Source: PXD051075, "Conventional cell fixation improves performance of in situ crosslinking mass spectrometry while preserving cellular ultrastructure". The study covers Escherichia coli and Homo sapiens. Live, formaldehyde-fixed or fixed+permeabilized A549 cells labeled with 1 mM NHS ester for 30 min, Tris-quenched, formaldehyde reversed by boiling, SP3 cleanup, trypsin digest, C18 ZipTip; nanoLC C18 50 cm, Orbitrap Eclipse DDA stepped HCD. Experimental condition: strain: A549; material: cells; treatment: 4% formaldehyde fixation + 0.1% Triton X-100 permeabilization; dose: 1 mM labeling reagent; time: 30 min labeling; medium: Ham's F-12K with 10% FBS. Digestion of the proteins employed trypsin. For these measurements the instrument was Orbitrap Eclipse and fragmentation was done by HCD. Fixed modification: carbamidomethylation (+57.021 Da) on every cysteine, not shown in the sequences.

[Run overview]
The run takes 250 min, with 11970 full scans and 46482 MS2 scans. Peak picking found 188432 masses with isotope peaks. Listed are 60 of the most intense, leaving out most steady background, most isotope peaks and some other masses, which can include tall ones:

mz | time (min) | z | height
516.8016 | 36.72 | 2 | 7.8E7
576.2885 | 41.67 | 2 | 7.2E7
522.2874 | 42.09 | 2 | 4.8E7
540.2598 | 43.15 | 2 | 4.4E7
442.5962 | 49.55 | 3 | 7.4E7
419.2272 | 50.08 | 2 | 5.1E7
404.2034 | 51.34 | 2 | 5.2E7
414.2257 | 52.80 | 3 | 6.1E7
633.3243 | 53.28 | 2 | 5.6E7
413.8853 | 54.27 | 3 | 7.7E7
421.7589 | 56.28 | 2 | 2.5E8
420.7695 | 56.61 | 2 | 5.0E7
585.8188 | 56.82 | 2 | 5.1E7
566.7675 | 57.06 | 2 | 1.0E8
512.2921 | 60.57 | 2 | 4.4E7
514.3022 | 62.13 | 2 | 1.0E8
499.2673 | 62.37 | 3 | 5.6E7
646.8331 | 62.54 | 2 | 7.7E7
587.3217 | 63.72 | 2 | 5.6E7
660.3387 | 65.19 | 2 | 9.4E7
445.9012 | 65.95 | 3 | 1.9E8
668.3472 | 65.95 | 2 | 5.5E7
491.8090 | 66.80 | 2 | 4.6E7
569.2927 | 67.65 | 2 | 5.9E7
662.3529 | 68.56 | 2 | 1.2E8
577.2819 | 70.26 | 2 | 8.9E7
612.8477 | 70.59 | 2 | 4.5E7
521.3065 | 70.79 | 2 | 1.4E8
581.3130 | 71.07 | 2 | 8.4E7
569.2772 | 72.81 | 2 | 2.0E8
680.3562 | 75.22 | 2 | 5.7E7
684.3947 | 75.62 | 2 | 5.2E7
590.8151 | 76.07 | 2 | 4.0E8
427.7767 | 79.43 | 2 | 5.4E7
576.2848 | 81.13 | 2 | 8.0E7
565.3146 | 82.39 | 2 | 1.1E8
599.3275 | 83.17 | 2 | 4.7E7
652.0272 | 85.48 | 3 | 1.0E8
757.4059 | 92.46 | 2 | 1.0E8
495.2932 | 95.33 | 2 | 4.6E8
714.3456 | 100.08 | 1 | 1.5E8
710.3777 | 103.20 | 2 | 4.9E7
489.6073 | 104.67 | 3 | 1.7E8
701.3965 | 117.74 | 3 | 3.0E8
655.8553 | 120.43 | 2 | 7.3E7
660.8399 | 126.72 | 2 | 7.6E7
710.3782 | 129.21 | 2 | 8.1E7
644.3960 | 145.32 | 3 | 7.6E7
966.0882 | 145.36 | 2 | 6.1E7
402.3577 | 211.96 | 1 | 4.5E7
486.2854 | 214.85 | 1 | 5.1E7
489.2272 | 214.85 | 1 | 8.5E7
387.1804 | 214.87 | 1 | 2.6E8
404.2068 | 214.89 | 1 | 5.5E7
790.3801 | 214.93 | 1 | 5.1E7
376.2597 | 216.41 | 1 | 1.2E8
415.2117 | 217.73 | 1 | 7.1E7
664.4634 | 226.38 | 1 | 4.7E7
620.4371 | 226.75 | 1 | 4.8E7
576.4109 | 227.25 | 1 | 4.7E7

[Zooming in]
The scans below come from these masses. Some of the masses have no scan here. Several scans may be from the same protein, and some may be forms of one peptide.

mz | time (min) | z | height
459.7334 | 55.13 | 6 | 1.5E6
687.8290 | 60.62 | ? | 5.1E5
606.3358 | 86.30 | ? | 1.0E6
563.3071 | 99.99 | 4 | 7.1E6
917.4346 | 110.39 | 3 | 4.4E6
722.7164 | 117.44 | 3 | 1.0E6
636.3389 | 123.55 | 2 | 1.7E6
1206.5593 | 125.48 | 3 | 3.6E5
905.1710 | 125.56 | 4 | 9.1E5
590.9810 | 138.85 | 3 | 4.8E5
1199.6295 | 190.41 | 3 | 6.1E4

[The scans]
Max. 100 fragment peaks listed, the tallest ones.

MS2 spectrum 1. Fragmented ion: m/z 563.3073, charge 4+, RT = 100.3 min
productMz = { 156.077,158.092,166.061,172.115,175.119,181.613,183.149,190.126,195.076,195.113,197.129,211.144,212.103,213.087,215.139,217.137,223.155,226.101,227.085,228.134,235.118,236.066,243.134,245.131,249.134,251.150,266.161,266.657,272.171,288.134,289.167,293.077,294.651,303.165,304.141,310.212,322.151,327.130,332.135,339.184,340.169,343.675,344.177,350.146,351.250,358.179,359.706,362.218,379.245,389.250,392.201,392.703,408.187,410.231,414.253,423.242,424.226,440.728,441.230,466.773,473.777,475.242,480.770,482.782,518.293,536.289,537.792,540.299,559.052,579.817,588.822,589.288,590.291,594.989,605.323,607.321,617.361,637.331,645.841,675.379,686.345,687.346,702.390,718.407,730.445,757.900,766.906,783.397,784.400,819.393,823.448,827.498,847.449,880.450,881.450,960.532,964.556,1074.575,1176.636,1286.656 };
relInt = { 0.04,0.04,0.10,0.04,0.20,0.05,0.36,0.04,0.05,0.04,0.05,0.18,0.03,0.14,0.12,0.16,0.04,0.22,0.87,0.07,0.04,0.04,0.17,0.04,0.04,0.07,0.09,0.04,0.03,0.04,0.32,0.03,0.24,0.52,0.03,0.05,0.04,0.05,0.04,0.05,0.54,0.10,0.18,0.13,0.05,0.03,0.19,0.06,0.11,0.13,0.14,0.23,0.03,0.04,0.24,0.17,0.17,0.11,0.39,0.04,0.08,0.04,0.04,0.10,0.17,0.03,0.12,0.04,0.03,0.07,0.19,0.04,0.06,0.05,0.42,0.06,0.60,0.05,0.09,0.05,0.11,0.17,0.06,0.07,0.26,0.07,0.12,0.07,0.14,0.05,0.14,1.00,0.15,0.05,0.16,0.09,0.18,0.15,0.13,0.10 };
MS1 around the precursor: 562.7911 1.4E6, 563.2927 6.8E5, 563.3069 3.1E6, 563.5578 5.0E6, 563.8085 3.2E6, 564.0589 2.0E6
Putative IDs: {"DPIVNFELPIHLEKWFPR": 0.90}
Peak annotations: 175.119 [y(1)], 272.171 [y(2)], 605.323 [y(4)], 303.165 [y(4)^2], 718.407 [y(11)^2], 213.087 [b(2)], 686.345 [b(6)], 823.448 [b(14)^2], 158.092 [y(1)-17], 294.651 [y(4)-17^2], 847.449 [y(13)-18^2], 195.076 [b(2)-18], 559.052 [precursor-17^4]

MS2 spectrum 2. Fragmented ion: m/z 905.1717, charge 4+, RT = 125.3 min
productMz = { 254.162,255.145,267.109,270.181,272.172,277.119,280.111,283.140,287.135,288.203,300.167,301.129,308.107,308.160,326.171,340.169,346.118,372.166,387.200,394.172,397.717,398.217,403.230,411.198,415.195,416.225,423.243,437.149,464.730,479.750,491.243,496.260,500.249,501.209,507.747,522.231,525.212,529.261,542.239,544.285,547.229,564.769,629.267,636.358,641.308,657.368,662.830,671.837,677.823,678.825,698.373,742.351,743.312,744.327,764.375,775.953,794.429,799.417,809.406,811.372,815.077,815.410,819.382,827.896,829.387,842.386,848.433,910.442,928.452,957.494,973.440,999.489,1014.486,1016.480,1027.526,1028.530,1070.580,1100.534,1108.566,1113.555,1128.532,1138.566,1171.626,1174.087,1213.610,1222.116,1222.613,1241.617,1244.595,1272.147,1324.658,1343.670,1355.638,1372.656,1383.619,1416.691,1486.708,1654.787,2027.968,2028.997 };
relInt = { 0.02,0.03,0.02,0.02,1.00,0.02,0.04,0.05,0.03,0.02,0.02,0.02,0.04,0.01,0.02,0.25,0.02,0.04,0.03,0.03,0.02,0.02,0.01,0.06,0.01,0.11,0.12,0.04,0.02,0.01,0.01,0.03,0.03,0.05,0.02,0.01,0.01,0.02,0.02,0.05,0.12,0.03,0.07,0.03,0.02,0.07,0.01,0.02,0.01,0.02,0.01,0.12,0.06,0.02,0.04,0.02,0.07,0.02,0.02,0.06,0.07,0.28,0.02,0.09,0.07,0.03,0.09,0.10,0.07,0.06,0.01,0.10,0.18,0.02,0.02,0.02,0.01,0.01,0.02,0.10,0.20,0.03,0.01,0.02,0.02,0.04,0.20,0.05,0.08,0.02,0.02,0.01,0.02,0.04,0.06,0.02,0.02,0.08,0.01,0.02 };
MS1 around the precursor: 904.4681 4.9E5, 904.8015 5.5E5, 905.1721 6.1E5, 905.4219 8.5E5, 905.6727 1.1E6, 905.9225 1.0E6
Putative IDs: {"AYHEQLSVAEITNACFEPANQMVKCDPR[+0.9840]H[+15.9949]GK": 0.75, "AYHEQLSVAEITNACFEPANQMVKCDP[+15.9949]R[+0.9840]HGK": 0.15}
Same sequence; the site is what is uncertain.
Peak annotations (top candidate): 1014.486 [y(8)], 507.747 [y(8)^2], 1113.555 [y(9)], 1244.595 [y(10)], 1372.656 [y(11)], 1486.708 [y(12)], 1654.787 [y(14)], 827.896 [y(14)^2], 372.166 [b(3)], 501.209 [b(4)], 629.267 [b(5)], 742.351 [b(6)], 829.387 [b(7)], 415.195 [b(7)^2], 928.452 [b(8)], 464.730 [b(8)^2], 999.489 [b(9)], 500.249 [b(9)^2], 1128.532 [b(10)], 564.769 [b(10)^2], 1241.617 [b(11)], 671.837 [b(12)^2], 764.375 [b(14)^2], 496.260 [y(4)-18], 677.823 [y(11)-18^2], 819.382 [y(14)-17^2], 811.372 [b(7)-18], 910.442 [b(8)-18], 491.243 [b(9)-18^2], 1324.658 [b(12)-18], 662.830 [b(12)-18^2], 973.440 [b(17)-18^2], 1100.534 [a(10)], 283.140 [int(PAN)], 287.135 [int(TNA)], 346.118 [int(NAC)], 411.198 [int(PANQ)], 437.149 [int(CFE)], 542.239 [int(PANQM)], 641.308 [int(PANQMV)]

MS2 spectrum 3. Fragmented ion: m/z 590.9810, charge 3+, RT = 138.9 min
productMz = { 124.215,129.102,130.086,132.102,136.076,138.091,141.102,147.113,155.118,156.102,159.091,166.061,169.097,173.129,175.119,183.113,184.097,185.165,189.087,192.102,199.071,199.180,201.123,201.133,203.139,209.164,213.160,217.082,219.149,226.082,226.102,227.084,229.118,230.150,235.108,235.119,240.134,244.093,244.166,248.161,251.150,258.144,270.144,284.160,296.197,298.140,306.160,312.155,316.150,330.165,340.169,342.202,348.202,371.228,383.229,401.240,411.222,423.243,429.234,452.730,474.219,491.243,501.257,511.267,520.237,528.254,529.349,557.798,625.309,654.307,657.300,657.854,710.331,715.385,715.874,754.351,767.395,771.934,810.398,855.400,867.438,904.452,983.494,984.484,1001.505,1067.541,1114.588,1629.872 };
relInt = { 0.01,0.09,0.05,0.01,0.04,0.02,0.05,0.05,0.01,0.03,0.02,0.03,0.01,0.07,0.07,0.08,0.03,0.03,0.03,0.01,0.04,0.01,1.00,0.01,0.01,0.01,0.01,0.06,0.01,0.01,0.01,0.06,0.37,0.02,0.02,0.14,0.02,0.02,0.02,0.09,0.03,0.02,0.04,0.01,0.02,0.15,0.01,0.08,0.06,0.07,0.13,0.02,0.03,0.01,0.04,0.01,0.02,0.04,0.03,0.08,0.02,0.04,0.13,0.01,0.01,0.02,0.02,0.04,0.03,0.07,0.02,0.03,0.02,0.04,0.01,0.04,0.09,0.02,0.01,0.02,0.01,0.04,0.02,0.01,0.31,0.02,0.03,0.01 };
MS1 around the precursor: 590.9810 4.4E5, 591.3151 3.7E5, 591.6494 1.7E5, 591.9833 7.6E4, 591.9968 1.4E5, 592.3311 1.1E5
Putative IDs: {"DLLDTVLPHLYNETK": 0.99}
Peak annotations: 147.113 [y(1)], 248.161 [y(2)], 491.243 [y(4)], 654.307 [y(5)], 767.395 [y(6)], 904.452 [y(7)], 452.730 [y(7)^2], 1001.505 [y(8)], 501.257 [y(8)^2], 1114.588 [y(9)], 557.798 [y(9)^2], 657.854 [y(11)^2], 229.118 [b(2)], 342.202 [b(3)], 129.102 [y(1)-18], 130.086 [y(1)-17], 230.150 [y(2)-18], 474.219 [y(4)-17], 983.494 [y(8)-18], 984.484 [y(8)-17], 201.123 [a(2)], 185.165 [int(VL-28)], 189.087 [int(DT-28)], 199.071 [int(DT-18)], 213.160 [int(VL)], 217.082 [int(DT)], 226.082 [int(NE-18)], 235.119 [int(PH)], 244.093 [int(NE)], 251.150 [int(HL)], 298.140 [int(DTV-18)], 312.155 [int(LDT-18)], 316.150 [int(DTV)], 330.165 [int(LDT)], 348.202 [int(LPH)], 429.234 [int(LDTV)], 511.267 [int(PHLY)], 520.237 [int(LYNE)], 528.254 [int(HLYN)], 625.309 [int(PHLYN)], 754.351 [int(PHLYNE)], 136.076 [imm Y]

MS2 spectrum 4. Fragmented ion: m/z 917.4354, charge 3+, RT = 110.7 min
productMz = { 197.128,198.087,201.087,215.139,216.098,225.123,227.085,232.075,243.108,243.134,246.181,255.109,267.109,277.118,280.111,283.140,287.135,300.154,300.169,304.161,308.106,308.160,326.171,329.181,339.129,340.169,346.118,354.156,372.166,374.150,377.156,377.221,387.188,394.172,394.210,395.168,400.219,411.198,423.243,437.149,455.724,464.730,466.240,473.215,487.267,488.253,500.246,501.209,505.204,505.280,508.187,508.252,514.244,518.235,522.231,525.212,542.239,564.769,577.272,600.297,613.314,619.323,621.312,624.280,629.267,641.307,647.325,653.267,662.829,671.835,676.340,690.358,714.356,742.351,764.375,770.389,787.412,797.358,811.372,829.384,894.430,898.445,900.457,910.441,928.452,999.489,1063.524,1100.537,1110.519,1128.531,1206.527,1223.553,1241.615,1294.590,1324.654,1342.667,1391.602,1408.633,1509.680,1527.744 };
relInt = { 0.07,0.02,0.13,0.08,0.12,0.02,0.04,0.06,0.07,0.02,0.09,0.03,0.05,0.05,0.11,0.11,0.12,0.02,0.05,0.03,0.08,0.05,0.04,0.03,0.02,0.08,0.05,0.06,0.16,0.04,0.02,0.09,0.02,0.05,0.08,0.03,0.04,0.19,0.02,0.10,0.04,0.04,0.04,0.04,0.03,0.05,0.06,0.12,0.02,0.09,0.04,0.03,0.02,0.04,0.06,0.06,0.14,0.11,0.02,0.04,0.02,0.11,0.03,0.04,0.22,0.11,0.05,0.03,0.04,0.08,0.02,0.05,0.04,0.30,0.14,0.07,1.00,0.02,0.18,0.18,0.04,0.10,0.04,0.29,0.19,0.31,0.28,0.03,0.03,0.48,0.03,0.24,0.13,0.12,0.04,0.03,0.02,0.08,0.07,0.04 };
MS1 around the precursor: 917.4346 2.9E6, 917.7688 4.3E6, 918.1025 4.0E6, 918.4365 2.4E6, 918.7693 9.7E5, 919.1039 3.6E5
Putative IDs: {"AYHEQLSVAEITNACFEPANQMVK": 0.99}
Peak annotations: 246.181 [y(2)], 377.221 [y(3)], 505.280 [y(4)], 619.323 [y(5)], 690.358 [y(6)], 787.412 [y(7)], 394.210 [y(7)^2], 1063.524 [y(9)], 1223.553 [y(10)], 1294.590 [y(11)], 1408.633 [y(12)], 1509.680 [y(13)], 372.166 [b(3)], 501.209 [b(4)], 629.267 [b(5)], 742.351 [b(6)], 829.384 [b(7)], 928.452 [b(8)], 464.730 [b(8)^2], 999.489 [b(9)], 500.246 [b(9)^2], 1128.531 [b(10)], 564.769 [b(10)^2], 1241.615 [b(11)], 621.312 [b(11)^2], 1342.667 [b(12)], 671.835 [b(12)^2], 1527.744 [b(14)], 764.375 [b(14)^2], 487.267 [y(4)-18], 488.253 [y(4)-17], 770.389 [y(7)-17], 898.445 [y(8)-18], 1206.527 [y(10)-17], 1391.602 [y(12)-17], 354.156 [b(3)-18], 811.372 [b(7)-18], 910.441 [b(8)-18], 455.724 [b(8)-18^2], 1110.519 [b(10)-18], 1324.654 [b(12)-18], 662.829 [b(12)-18^2], 473.215 [a(4)], 714.356 [a(6)], 900.457 [a(8)], 1100.537 [a(10)], 197.128 [int(IT-18)], 198.087 [int(TN-18)], 201.087 [int(AE)], 215.139 [int(IT)], 216.098 [int(TN)], 225.123 [int(EI-18)], 232.075 [int(AC)], 243.108 [int(NQ)], 243.134 [int(EI)], 267.109 [int(HE)], 277.118 [int(FE)], 280.111 [int(CF-28)], 283.140 [int(PAN)], 287.135 [int(TNA)], 300.154 [int(VAE)], 308.106 [int(CF)], 329.181 [int(QLS)], 346.118 [int(NAC)], 374.150 [int(NQM)], 377.156 [int(HEQ-18)], 387.188 [int(SVAE)], 395.168 [int(HEQ)], 400.219 [int(ITNA)], 411.198 [int(PANQ)], 437.149 [int(CFE)], 508.187 [int(ACFE)], 508.252 [int(HEQL)], 542.239 [int(PANQM)], 641.307 [int(PANQMV)]

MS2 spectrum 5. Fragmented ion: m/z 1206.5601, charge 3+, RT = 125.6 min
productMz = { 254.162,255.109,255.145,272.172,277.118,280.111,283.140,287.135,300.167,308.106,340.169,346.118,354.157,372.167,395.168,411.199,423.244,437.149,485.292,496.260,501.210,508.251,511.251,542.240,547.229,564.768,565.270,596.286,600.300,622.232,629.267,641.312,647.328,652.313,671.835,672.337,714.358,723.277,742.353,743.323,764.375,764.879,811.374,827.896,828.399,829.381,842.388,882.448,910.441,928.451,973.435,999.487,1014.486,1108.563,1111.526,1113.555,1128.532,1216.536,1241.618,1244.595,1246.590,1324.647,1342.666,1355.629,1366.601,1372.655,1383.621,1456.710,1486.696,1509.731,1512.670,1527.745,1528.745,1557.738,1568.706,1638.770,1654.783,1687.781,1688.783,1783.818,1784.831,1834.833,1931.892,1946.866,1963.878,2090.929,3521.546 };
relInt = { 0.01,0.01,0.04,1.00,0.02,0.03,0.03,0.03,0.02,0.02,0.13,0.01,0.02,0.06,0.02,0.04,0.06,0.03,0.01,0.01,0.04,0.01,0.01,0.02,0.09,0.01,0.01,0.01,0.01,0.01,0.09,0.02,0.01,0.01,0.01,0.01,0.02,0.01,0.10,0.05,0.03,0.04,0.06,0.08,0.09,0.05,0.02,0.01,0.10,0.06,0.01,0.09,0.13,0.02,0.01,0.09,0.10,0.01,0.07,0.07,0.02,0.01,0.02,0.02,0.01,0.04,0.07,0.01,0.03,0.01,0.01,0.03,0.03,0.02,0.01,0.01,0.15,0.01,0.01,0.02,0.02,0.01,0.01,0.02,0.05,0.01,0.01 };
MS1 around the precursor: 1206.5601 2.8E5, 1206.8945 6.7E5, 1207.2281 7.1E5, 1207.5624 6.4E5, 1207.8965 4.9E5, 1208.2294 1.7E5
Compared with scan 4, this peptide measures about 867.37 Da heavier. Recurring here: scan 4's b(9), b(10), b(10)^2, b(11), b(12), b(12)^2, b(14) and b(14)^2. Moved by the same mass: that scan's y(3) to 1244.595 (y(10) here), y(4) to 1372.655 (y(11) here), y(5) to 1486.696 (y(12) here), y(6) to 1557.738 (y(13) here), y(7) to 1654.783 (y(14) here).
Putative IDs: {"AYHEQLSVAEITNACFEPANQM[+15.9949]VKCDPR[+0.9840]HGK": 0.95}
Peak annotations: 1244.595 [y(10)], 1372.655 [y(11)], 1486.696 [y(12)], 1557.738 [y(13)], 1654.783 [y(14)], 827.896 [y(14)^2], 1783.818 [y(15)], 2090.929 [y(17)], 372.167 [b(3)], 501.210 [b(4)], 629.267 [b(5)], 742.353 [b(6)], 829.381 [b(7)], 928.451 [b(8)], 999.487 [b(9)], 1128.532 [b(10)], 564.768 [b(10)^2], 1241.618 [b(11)], 1342.666 [b(12)], 671.835 [b(12)^2], 1456.710 [b(13)], 1527.745 [b(14)], 764.375 [b(14)^2], 1687.781 [b(15)], 1834.833 [b(16)], 1963.878 [b(17)], 1355.629 [y(11)-17], 354.157 [b(3)-18], 811.374 [b(7)-18], 910.441 [b(8)-18], 1324.647 [b(12)-18], 1509.731 [b(14)-18], 1946.866 [b(17)-17], 973.435 [b(17)-18^2], 714.358 [a(6)], 283.140 [int(PAN)], 287.135 [int(TNA)], 346.118 [int(NAC)], 395.168 [int(HEQ)], 411.199 [int(PANQ)], 437.149 [int(CFE)], 508.251 [int(HEQL)], 565.270 [b(10)^2 13C], 672.337 [b(12)^2 13C], 764.879 [b(14)^2 13C], 828.399 [y(14)^2 13C], 1528.745 [b(14) 13C], 1688.783 [b(15) 13C], 1784.831 [y(15) 13C]

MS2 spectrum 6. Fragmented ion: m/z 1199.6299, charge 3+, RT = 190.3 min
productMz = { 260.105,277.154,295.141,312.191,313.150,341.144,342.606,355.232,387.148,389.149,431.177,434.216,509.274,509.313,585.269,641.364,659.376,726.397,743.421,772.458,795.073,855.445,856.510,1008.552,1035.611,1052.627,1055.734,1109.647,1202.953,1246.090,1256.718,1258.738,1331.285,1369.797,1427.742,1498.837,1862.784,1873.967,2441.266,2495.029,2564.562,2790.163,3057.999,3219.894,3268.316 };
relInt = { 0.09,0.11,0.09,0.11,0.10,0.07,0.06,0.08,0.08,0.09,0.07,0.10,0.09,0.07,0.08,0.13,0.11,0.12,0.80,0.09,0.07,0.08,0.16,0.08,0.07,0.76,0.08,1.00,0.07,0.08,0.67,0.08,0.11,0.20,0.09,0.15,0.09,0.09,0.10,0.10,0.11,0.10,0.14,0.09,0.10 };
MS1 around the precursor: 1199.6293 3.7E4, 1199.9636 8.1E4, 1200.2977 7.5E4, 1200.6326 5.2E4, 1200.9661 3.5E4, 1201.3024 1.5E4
Putative IDs: {"YIAPTILTDVDPQSPVMQEEIFGPVLPIVCVR": 0.90}
Peak annotations: 434.216 [y(3)], 743.421 [y(6)], 856.510 [y(7)], 1052.627 [y(9)], 1109.647 [y(10)], 1256.718 [y(11)], 1369.797 [y(12)], 1498.837 [y(13)], 277.154 [b(2)], 659.376 [b(6)], 772.458 [b(7)], 1427.742 [b(13)], 726.397 [y(6)-17], 641.364 [b(6)-18], 260.105 [int(MQ)], 295.141 [int(PQS-18)], 312.191 [int(PTI)], 313.150 [int(PQS)], 341.144 [int(DPQ)], 387.148 [int(QEE)], 389.149 [int(MQE)], 431.177 [int(TDVD)], 509.274 [int(PQSPV)], 585.269 [int(PVMQE)]

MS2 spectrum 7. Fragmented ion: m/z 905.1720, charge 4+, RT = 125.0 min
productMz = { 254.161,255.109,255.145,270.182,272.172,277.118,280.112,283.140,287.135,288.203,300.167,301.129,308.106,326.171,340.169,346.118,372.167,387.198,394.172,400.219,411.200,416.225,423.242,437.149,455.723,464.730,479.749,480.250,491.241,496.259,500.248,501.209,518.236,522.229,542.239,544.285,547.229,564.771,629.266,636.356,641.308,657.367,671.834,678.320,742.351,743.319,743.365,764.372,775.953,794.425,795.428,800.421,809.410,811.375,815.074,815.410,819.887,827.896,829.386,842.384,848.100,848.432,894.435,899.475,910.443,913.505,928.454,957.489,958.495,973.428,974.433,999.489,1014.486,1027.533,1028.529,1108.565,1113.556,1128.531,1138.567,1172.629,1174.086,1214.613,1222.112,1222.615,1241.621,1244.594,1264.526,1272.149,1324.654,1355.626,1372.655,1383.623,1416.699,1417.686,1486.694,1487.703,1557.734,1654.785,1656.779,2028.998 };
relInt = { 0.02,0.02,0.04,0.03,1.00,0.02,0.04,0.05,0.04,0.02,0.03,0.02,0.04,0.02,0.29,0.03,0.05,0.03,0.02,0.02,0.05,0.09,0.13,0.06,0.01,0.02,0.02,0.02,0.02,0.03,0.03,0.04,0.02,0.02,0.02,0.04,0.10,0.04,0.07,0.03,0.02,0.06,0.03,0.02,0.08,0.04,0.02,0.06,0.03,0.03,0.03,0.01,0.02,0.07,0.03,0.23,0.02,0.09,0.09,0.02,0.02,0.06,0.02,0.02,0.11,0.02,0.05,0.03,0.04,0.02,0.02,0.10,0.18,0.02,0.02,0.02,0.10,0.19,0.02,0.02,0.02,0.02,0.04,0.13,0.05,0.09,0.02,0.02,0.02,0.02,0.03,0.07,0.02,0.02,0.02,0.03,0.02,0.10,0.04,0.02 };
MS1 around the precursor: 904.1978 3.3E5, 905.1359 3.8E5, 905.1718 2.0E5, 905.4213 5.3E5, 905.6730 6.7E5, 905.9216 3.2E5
Same neutral mass as scan 5, at another charge. A modification may sit on another residue here, which would move the fragments between the two sites. Recurring here: scan 5's b(12)^2, b(14)^2, y(10), y(11), y(12), y(13), y(14) and y(14)^2.
Putative IDs: {"AYHEQLSVAEITNACFEPANQMVKCDPR[+0.9840]H[+15.9949]GK": 0.70, "AYHEQLSVAEITNACFEPANQMVKCDP[+15.9949]R[+0.9840]HGK": 0.15}
Same sequence; the site is what is uncertain.
Peak annotations (top candidate): 1014.486 [y(8)], 1113.556 [y(9)], 1244.594 [y(10)], 1372.655 [y(11)], 1486.694 [y(12)], 1557.734 [y(13)], 1654.785 [y(14)], 827.896 [y(14)^2], 372.167 [b(3)], 501.209 [b(4)], 629.266 [b(5)], 742.351 [b(6)], 829.386 [b(7)], 928.454 [b(8)], 464.730 [b(8)^2], 999.489 [b(9)], 500.248 [b(9)^2], 1128.531 [b(10)], 564.771 [b(10)^2], 1241.621 [b(11)], 671.834 [b(12)^2], 764.372 [b(14)^2], 1355.626 [y(11)-17], 678.320 [y(11)-17^2], 811.375 [b(7)-18], 910.443 [b(8)-18], 455.723 [b(8)-18^2], 491.241 [b(9)-18^2], 1324.654 [b(12)-18], 973.428 [b(17)-18^2], 283.140 [int(PAN)], 287.135 [int(TNA)], 346.118 [int(NAC)], 400.219 [int(ITNA)], 411.200 [int(PANQ)], 437.149 [int(CFE)], 542.239 [int(PANQM)], 641.308 [int(PANQMV)]

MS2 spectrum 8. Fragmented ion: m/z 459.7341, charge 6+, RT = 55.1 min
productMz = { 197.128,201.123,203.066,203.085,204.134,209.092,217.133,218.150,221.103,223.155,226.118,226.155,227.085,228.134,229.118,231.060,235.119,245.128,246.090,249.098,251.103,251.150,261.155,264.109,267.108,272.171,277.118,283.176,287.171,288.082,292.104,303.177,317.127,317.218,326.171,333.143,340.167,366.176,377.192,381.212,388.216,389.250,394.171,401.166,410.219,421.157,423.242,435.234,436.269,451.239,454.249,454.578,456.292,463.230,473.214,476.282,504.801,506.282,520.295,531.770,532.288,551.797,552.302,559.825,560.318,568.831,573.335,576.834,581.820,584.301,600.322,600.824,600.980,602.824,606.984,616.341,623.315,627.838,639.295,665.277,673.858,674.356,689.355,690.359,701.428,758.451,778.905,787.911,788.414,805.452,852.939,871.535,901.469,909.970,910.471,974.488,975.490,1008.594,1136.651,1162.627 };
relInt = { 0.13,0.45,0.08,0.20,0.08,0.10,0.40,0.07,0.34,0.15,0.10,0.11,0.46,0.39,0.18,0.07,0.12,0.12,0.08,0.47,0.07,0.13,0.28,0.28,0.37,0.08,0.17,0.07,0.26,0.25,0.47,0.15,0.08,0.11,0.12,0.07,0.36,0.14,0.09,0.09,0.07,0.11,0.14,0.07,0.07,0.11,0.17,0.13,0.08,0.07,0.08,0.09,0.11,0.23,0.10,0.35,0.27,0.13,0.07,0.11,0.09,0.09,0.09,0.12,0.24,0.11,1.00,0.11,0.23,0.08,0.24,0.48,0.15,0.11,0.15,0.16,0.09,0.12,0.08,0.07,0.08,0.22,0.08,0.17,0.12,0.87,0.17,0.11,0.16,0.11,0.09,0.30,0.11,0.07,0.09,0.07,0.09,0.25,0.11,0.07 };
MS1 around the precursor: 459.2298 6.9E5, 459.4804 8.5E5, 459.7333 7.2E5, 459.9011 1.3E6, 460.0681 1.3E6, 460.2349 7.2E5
Putative IDs: {"GVAMNPVEHPFGGGNH[+15.9949]QHIGKPSTIR": 0.80}
Peak annotations: 389.250 [y(3)], 476.282 [y(4)], 573.335 [y(5)], 287.171 [y(5)^2], 701.428 [y(6)], 758.451 [y(7)], 871.535 [y(8)], 436.269 [y(8)^2], 1008.594 [y(9)], 504.801 [y(9)^2], 1136.651 [y(10)], 568.831 [y(10)^2], 787.911 [y(15)^2], 909.970 [y(17)^2], 606.984 [y(17)^3], 228.134 [b(3)], 473.214 [b(5)], 559.825 [y(10)-18^2], 560.318 [y(10)-17^2], 778.905 [y(15)-18^2], 852.939 [y(16)-17^2], 283.176 [int(GKP)], 317.127 [int(AMN)], 326.171 [int(PVE)], 366.176 [int(VEH)], 463.230 [int(PVEH)], 788.414 [y(15)^2 13C], 910.471 [y(17)^2 13C]

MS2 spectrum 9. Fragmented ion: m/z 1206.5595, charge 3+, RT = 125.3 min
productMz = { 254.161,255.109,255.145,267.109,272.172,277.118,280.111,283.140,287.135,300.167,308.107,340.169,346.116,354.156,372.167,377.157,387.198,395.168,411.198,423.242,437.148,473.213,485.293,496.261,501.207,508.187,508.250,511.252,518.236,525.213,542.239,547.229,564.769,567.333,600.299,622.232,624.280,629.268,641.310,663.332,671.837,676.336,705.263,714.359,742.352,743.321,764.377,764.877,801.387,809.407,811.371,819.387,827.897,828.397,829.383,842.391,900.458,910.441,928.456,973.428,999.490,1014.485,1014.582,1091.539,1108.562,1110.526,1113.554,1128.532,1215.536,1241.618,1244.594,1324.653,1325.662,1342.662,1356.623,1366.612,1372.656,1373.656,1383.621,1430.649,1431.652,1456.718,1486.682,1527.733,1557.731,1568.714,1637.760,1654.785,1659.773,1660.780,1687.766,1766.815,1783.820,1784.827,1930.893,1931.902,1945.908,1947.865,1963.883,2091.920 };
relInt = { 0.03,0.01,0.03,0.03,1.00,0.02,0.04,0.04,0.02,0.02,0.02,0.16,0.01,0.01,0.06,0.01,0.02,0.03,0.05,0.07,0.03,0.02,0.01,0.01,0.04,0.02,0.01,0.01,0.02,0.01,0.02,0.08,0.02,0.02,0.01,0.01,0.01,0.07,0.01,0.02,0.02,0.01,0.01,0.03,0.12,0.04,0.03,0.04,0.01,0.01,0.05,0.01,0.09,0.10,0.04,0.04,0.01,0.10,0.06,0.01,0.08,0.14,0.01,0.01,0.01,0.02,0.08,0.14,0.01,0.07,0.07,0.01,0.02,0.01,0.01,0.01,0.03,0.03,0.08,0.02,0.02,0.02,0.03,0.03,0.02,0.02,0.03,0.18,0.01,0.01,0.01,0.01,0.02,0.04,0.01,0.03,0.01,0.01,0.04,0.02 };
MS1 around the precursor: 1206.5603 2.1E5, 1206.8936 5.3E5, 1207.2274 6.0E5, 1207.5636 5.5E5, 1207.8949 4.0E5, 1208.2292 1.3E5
The same precursor as scan 5 and at about the same time. A modification may sit on another residue here, which would move the fragments between the two sites. The peaks in common include that scan's b(17), y(10), y(11), y(12), y(13), y(14), y(14)^2 and y(15).
Putative IDs: {"AYHEQLSVAEITNACFEPANQMVKCDPR[+0.9840]H[+15.9949]GK": 0.75, "AYHEQLSVAEITNACFEPANQMVKCDP[+15.9949]R[+0.9840]HGK": 0.10}
Same sequence; the site is what is uncertain.
Peak annotations (top candidate): 1014.485 [y(8)], 1113.554 [y(9)], 1244.594 [y(10)], 1372.656 [y(11)], 1486.682 [y(12)], 1557.731 [y(13)], 1654.785 [y(14)], 827.897 [y(14)^2], 1783.820 [y(15)], 1930.893 [y(16)], 372.167 [b(3)], 501.207 [b(4)], 629.268 [b(5)], 742.352 [b(6)], 829.383 [b(7)], 928.456 [b(8)], 999.490 [b(9)], 1128.532 [b(10)], 564.769 [b(10)^2], 1241.618 [b(11)], 1342.662 [b(12)], 671.837 [b(12)^2], 1456.718 [b(13)], 1527.733 [b(14)], 764.377 [b(14)^2], 1687.766 [b(15)], 1963.883 [b(17)], 496.261 [y(4)-18], 1637.760 [y(14)-17], 819.387 [y(14)-17^2], 1766.815 [y(15)-17], 354.156 [b(3)-18], 811.371 [b(7)-18], 910.441 [b(8)-18], 1110.526 [b(10)-18], 1324.653 [b(12)-18], 663.332 [b(12)-17^2], 973.428 [b(17)-18^2], 473.213 [a(4)], 714.359 [a(6)], 801.387 [a(7)], 900.458 [a(8)], 1659.773 [a(15)], 255.145 [int(PR[+0.9840])], 267.109 [int(HE)], 277.118 [int(FE)], 280.111 [int(CF-28)], 283.140 [int(PAN)], 287.135 [int(TNA)], 308.107 [int(CF)], 346.116 [int(NAC)], 377.157 [int(HEQ-18)], 395.168 [int(HEQ)], 411.198 [int(PANQ)], 437.148 [int(CFE)], 508.187 [int(ACFE)], 508.250 [int(HEQL)], 542.239 [int(PANQM)], 641.310 [int(PANQMV)], 764.877 [b(14)^2 13C], 828.397 [y(14)^2 13C], 1325.662 [b(12)-18 13C], 1373.656 [y(11) 13C], 1660.780 [a(15) 13C], 1931.902 [y(16) 13C]

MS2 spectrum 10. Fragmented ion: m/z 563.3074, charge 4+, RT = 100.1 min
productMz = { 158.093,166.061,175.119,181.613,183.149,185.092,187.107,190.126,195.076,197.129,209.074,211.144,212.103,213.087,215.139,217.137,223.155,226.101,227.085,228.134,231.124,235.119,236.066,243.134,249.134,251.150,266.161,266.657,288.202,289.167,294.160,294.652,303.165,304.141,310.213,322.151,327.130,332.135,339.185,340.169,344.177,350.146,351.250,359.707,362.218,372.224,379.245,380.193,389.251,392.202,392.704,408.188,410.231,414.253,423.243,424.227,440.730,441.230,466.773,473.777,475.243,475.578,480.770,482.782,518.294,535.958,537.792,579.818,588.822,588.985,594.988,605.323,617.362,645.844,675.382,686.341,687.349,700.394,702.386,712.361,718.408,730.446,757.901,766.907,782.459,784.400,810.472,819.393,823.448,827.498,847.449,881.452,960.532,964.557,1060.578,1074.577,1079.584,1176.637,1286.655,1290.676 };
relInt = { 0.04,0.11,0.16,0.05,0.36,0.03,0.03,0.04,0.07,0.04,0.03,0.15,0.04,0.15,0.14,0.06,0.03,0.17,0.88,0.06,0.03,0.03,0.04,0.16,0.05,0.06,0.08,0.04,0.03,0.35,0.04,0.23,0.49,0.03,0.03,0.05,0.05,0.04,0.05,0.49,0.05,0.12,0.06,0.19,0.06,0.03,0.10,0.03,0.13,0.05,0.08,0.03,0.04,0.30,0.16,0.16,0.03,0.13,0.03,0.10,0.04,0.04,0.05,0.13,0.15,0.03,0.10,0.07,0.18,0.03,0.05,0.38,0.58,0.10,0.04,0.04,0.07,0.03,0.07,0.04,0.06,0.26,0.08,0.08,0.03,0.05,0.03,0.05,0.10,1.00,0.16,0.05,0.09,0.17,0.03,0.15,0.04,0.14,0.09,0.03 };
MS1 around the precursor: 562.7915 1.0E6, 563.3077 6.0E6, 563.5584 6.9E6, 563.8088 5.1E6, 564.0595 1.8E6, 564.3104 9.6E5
The same precursor as scan 1 and at about the same time. Shared peaks include scan 1's b(2), b(6), b(14)^2, y(1), y(4), y(4)^2 and y(11)^2.
Putative IDs: {"DPIVNFELPIHLEKWFPR": 0.80}
Peak annotations: 175.119 [y(1)], 605.323 [y(4)], 303.165 [y(4)^2], 718.408 [y(11)^2], 213.087 [b(2)], 686.341 [b(6)], 823.448 [b(14)^2], 158.093 [y(1)-17], 294.652 [y(4)-17^2], 847.449 [y(13)-18^2], 195.076 [b(2)-18], 185.092 [a(2)]

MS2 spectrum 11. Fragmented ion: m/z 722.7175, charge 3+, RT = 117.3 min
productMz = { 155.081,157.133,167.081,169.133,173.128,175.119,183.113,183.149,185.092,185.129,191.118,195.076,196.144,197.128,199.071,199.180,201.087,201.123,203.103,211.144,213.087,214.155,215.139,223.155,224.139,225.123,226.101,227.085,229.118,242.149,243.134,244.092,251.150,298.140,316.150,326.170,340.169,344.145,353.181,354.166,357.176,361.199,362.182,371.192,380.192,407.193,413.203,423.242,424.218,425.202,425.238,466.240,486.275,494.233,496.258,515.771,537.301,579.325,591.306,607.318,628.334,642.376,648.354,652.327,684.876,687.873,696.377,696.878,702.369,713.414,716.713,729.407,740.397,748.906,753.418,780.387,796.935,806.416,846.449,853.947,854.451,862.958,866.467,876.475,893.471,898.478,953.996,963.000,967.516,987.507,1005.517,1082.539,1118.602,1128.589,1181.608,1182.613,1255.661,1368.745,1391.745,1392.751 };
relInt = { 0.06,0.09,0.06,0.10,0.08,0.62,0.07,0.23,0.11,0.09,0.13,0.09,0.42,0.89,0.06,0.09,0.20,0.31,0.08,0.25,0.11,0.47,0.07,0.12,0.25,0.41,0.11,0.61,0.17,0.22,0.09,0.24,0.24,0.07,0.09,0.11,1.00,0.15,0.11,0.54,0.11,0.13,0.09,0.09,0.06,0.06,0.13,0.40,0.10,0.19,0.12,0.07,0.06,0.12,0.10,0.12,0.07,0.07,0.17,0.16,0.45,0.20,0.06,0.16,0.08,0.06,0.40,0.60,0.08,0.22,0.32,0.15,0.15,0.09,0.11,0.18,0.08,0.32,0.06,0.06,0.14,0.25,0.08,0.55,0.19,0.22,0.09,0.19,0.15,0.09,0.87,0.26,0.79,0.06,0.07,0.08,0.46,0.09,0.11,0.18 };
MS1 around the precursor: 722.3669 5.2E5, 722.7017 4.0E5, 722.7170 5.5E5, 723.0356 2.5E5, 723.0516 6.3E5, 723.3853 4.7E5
Putative IDs: no confident match

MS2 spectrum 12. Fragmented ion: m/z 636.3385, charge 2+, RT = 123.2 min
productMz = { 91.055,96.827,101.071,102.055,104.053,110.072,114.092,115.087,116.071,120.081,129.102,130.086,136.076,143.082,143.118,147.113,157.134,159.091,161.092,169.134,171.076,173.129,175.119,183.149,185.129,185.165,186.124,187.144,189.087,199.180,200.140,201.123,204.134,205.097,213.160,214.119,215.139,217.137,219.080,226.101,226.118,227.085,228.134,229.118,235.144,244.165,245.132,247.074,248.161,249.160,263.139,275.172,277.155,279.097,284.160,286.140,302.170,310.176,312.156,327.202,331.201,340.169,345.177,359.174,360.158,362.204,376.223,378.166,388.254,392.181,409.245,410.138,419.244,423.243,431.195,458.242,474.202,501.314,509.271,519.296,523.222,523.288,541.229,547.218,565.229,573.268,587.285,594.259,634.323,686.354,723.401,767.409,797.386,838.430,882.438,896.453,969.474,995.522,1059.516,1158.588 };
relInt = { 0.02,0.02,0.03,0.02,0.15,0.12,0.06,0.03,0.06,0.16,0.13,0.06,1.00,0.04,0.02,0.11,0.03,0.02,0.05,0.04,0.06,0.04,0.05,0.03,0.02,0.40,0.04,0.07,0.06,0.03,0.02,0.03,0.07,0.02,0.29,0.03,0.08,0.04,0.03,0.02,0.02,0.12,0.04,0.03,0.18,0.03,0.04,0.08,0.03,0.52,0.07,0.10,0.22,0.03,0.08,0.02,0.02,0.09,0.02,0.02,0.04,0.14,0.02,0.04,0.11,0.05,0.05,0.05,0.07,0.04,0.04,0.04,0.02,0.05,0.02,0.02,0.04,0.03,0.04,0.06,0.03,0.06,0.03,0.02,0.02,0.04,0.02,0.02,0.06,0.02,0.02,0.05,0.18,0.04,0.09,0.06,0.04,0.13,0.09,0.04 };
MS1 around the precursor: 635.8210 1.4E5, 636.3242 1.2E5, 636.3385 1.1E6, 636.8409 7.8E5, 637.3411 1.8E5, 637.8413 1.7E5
Putative IDs: {"VLYVYDMLAGK": 0.99}
Peak annotations: 147.113 [y(1)], 204.134 [y(2)], 275.172 [y(3)], 388.254 [y(4)], 519.296 [y(5)], 634.323 [y(6)], 797.386 [y(7)], 896.453 [y(8)], 1059.516 [y(9)], 213.160 [b(2)], 376.223 [b(3)], 129.102 [y(1)-18], 130.086 [y(1)-17], 186.124 [y(2)-18], 185.165 [a(2)], 360.158 [int(DML)], 378.166 [int(VYD)], 410.138 [int(YDM)], 431.195 [int(DMLA)], 523.222 [int(YDML)], 541.229 [int(YVYD)], 104.053 [imm M], 136.076 [imm Y]

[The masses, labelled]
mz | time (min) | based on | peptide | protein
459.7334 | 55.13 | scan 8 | GVAMNPVEHPFGGGNH[+15.9949]QHIGKPSTIR (uncertain) | RPL8, if the peptide is right
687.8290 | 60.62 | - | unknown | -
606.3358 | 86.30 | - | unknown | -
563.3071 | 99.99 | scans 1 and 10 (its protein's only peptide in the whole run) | DPIVNFELPIHLEKWFPR | SENP7 (rests on one peptide)
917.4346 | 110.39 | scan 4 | AYHEQLSVAEITNACFEPANQMVK | TUBA1A (or a close relative)
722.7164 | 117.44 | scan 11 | unknown | -
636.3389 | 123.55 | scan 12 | VLYVYDMLAGK | UTP18
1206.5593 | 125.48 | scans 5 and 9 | AYHEQLSVAEITNACFEPANQM[+15.9949]VKCDPR[+0.9840]HGK | TUBA1A (or a close relative)
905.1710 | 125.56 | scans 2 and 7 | AYHEQLSVAEITNACFEPANQMVKCDPR[+0.9840]H[+15.9949]GK (site uncertain) | TUBA1A (or a close relative)
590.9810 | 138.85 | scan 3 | DLLDTVLPHLYNETK | CAND1
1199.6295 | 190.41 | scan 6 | YIAPTILTDVDPQSPVMQEEIFGPVLPIVCVR | ALDH3A1

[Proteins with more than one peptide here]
- Scans 2, 4, 5, 7 and 9: 2 peptides of Tubulin alpha-1A chain (TUBA1A, Q71U36). These scans cover residues 281-311 of its 451 residues. Each could also come from a close relative.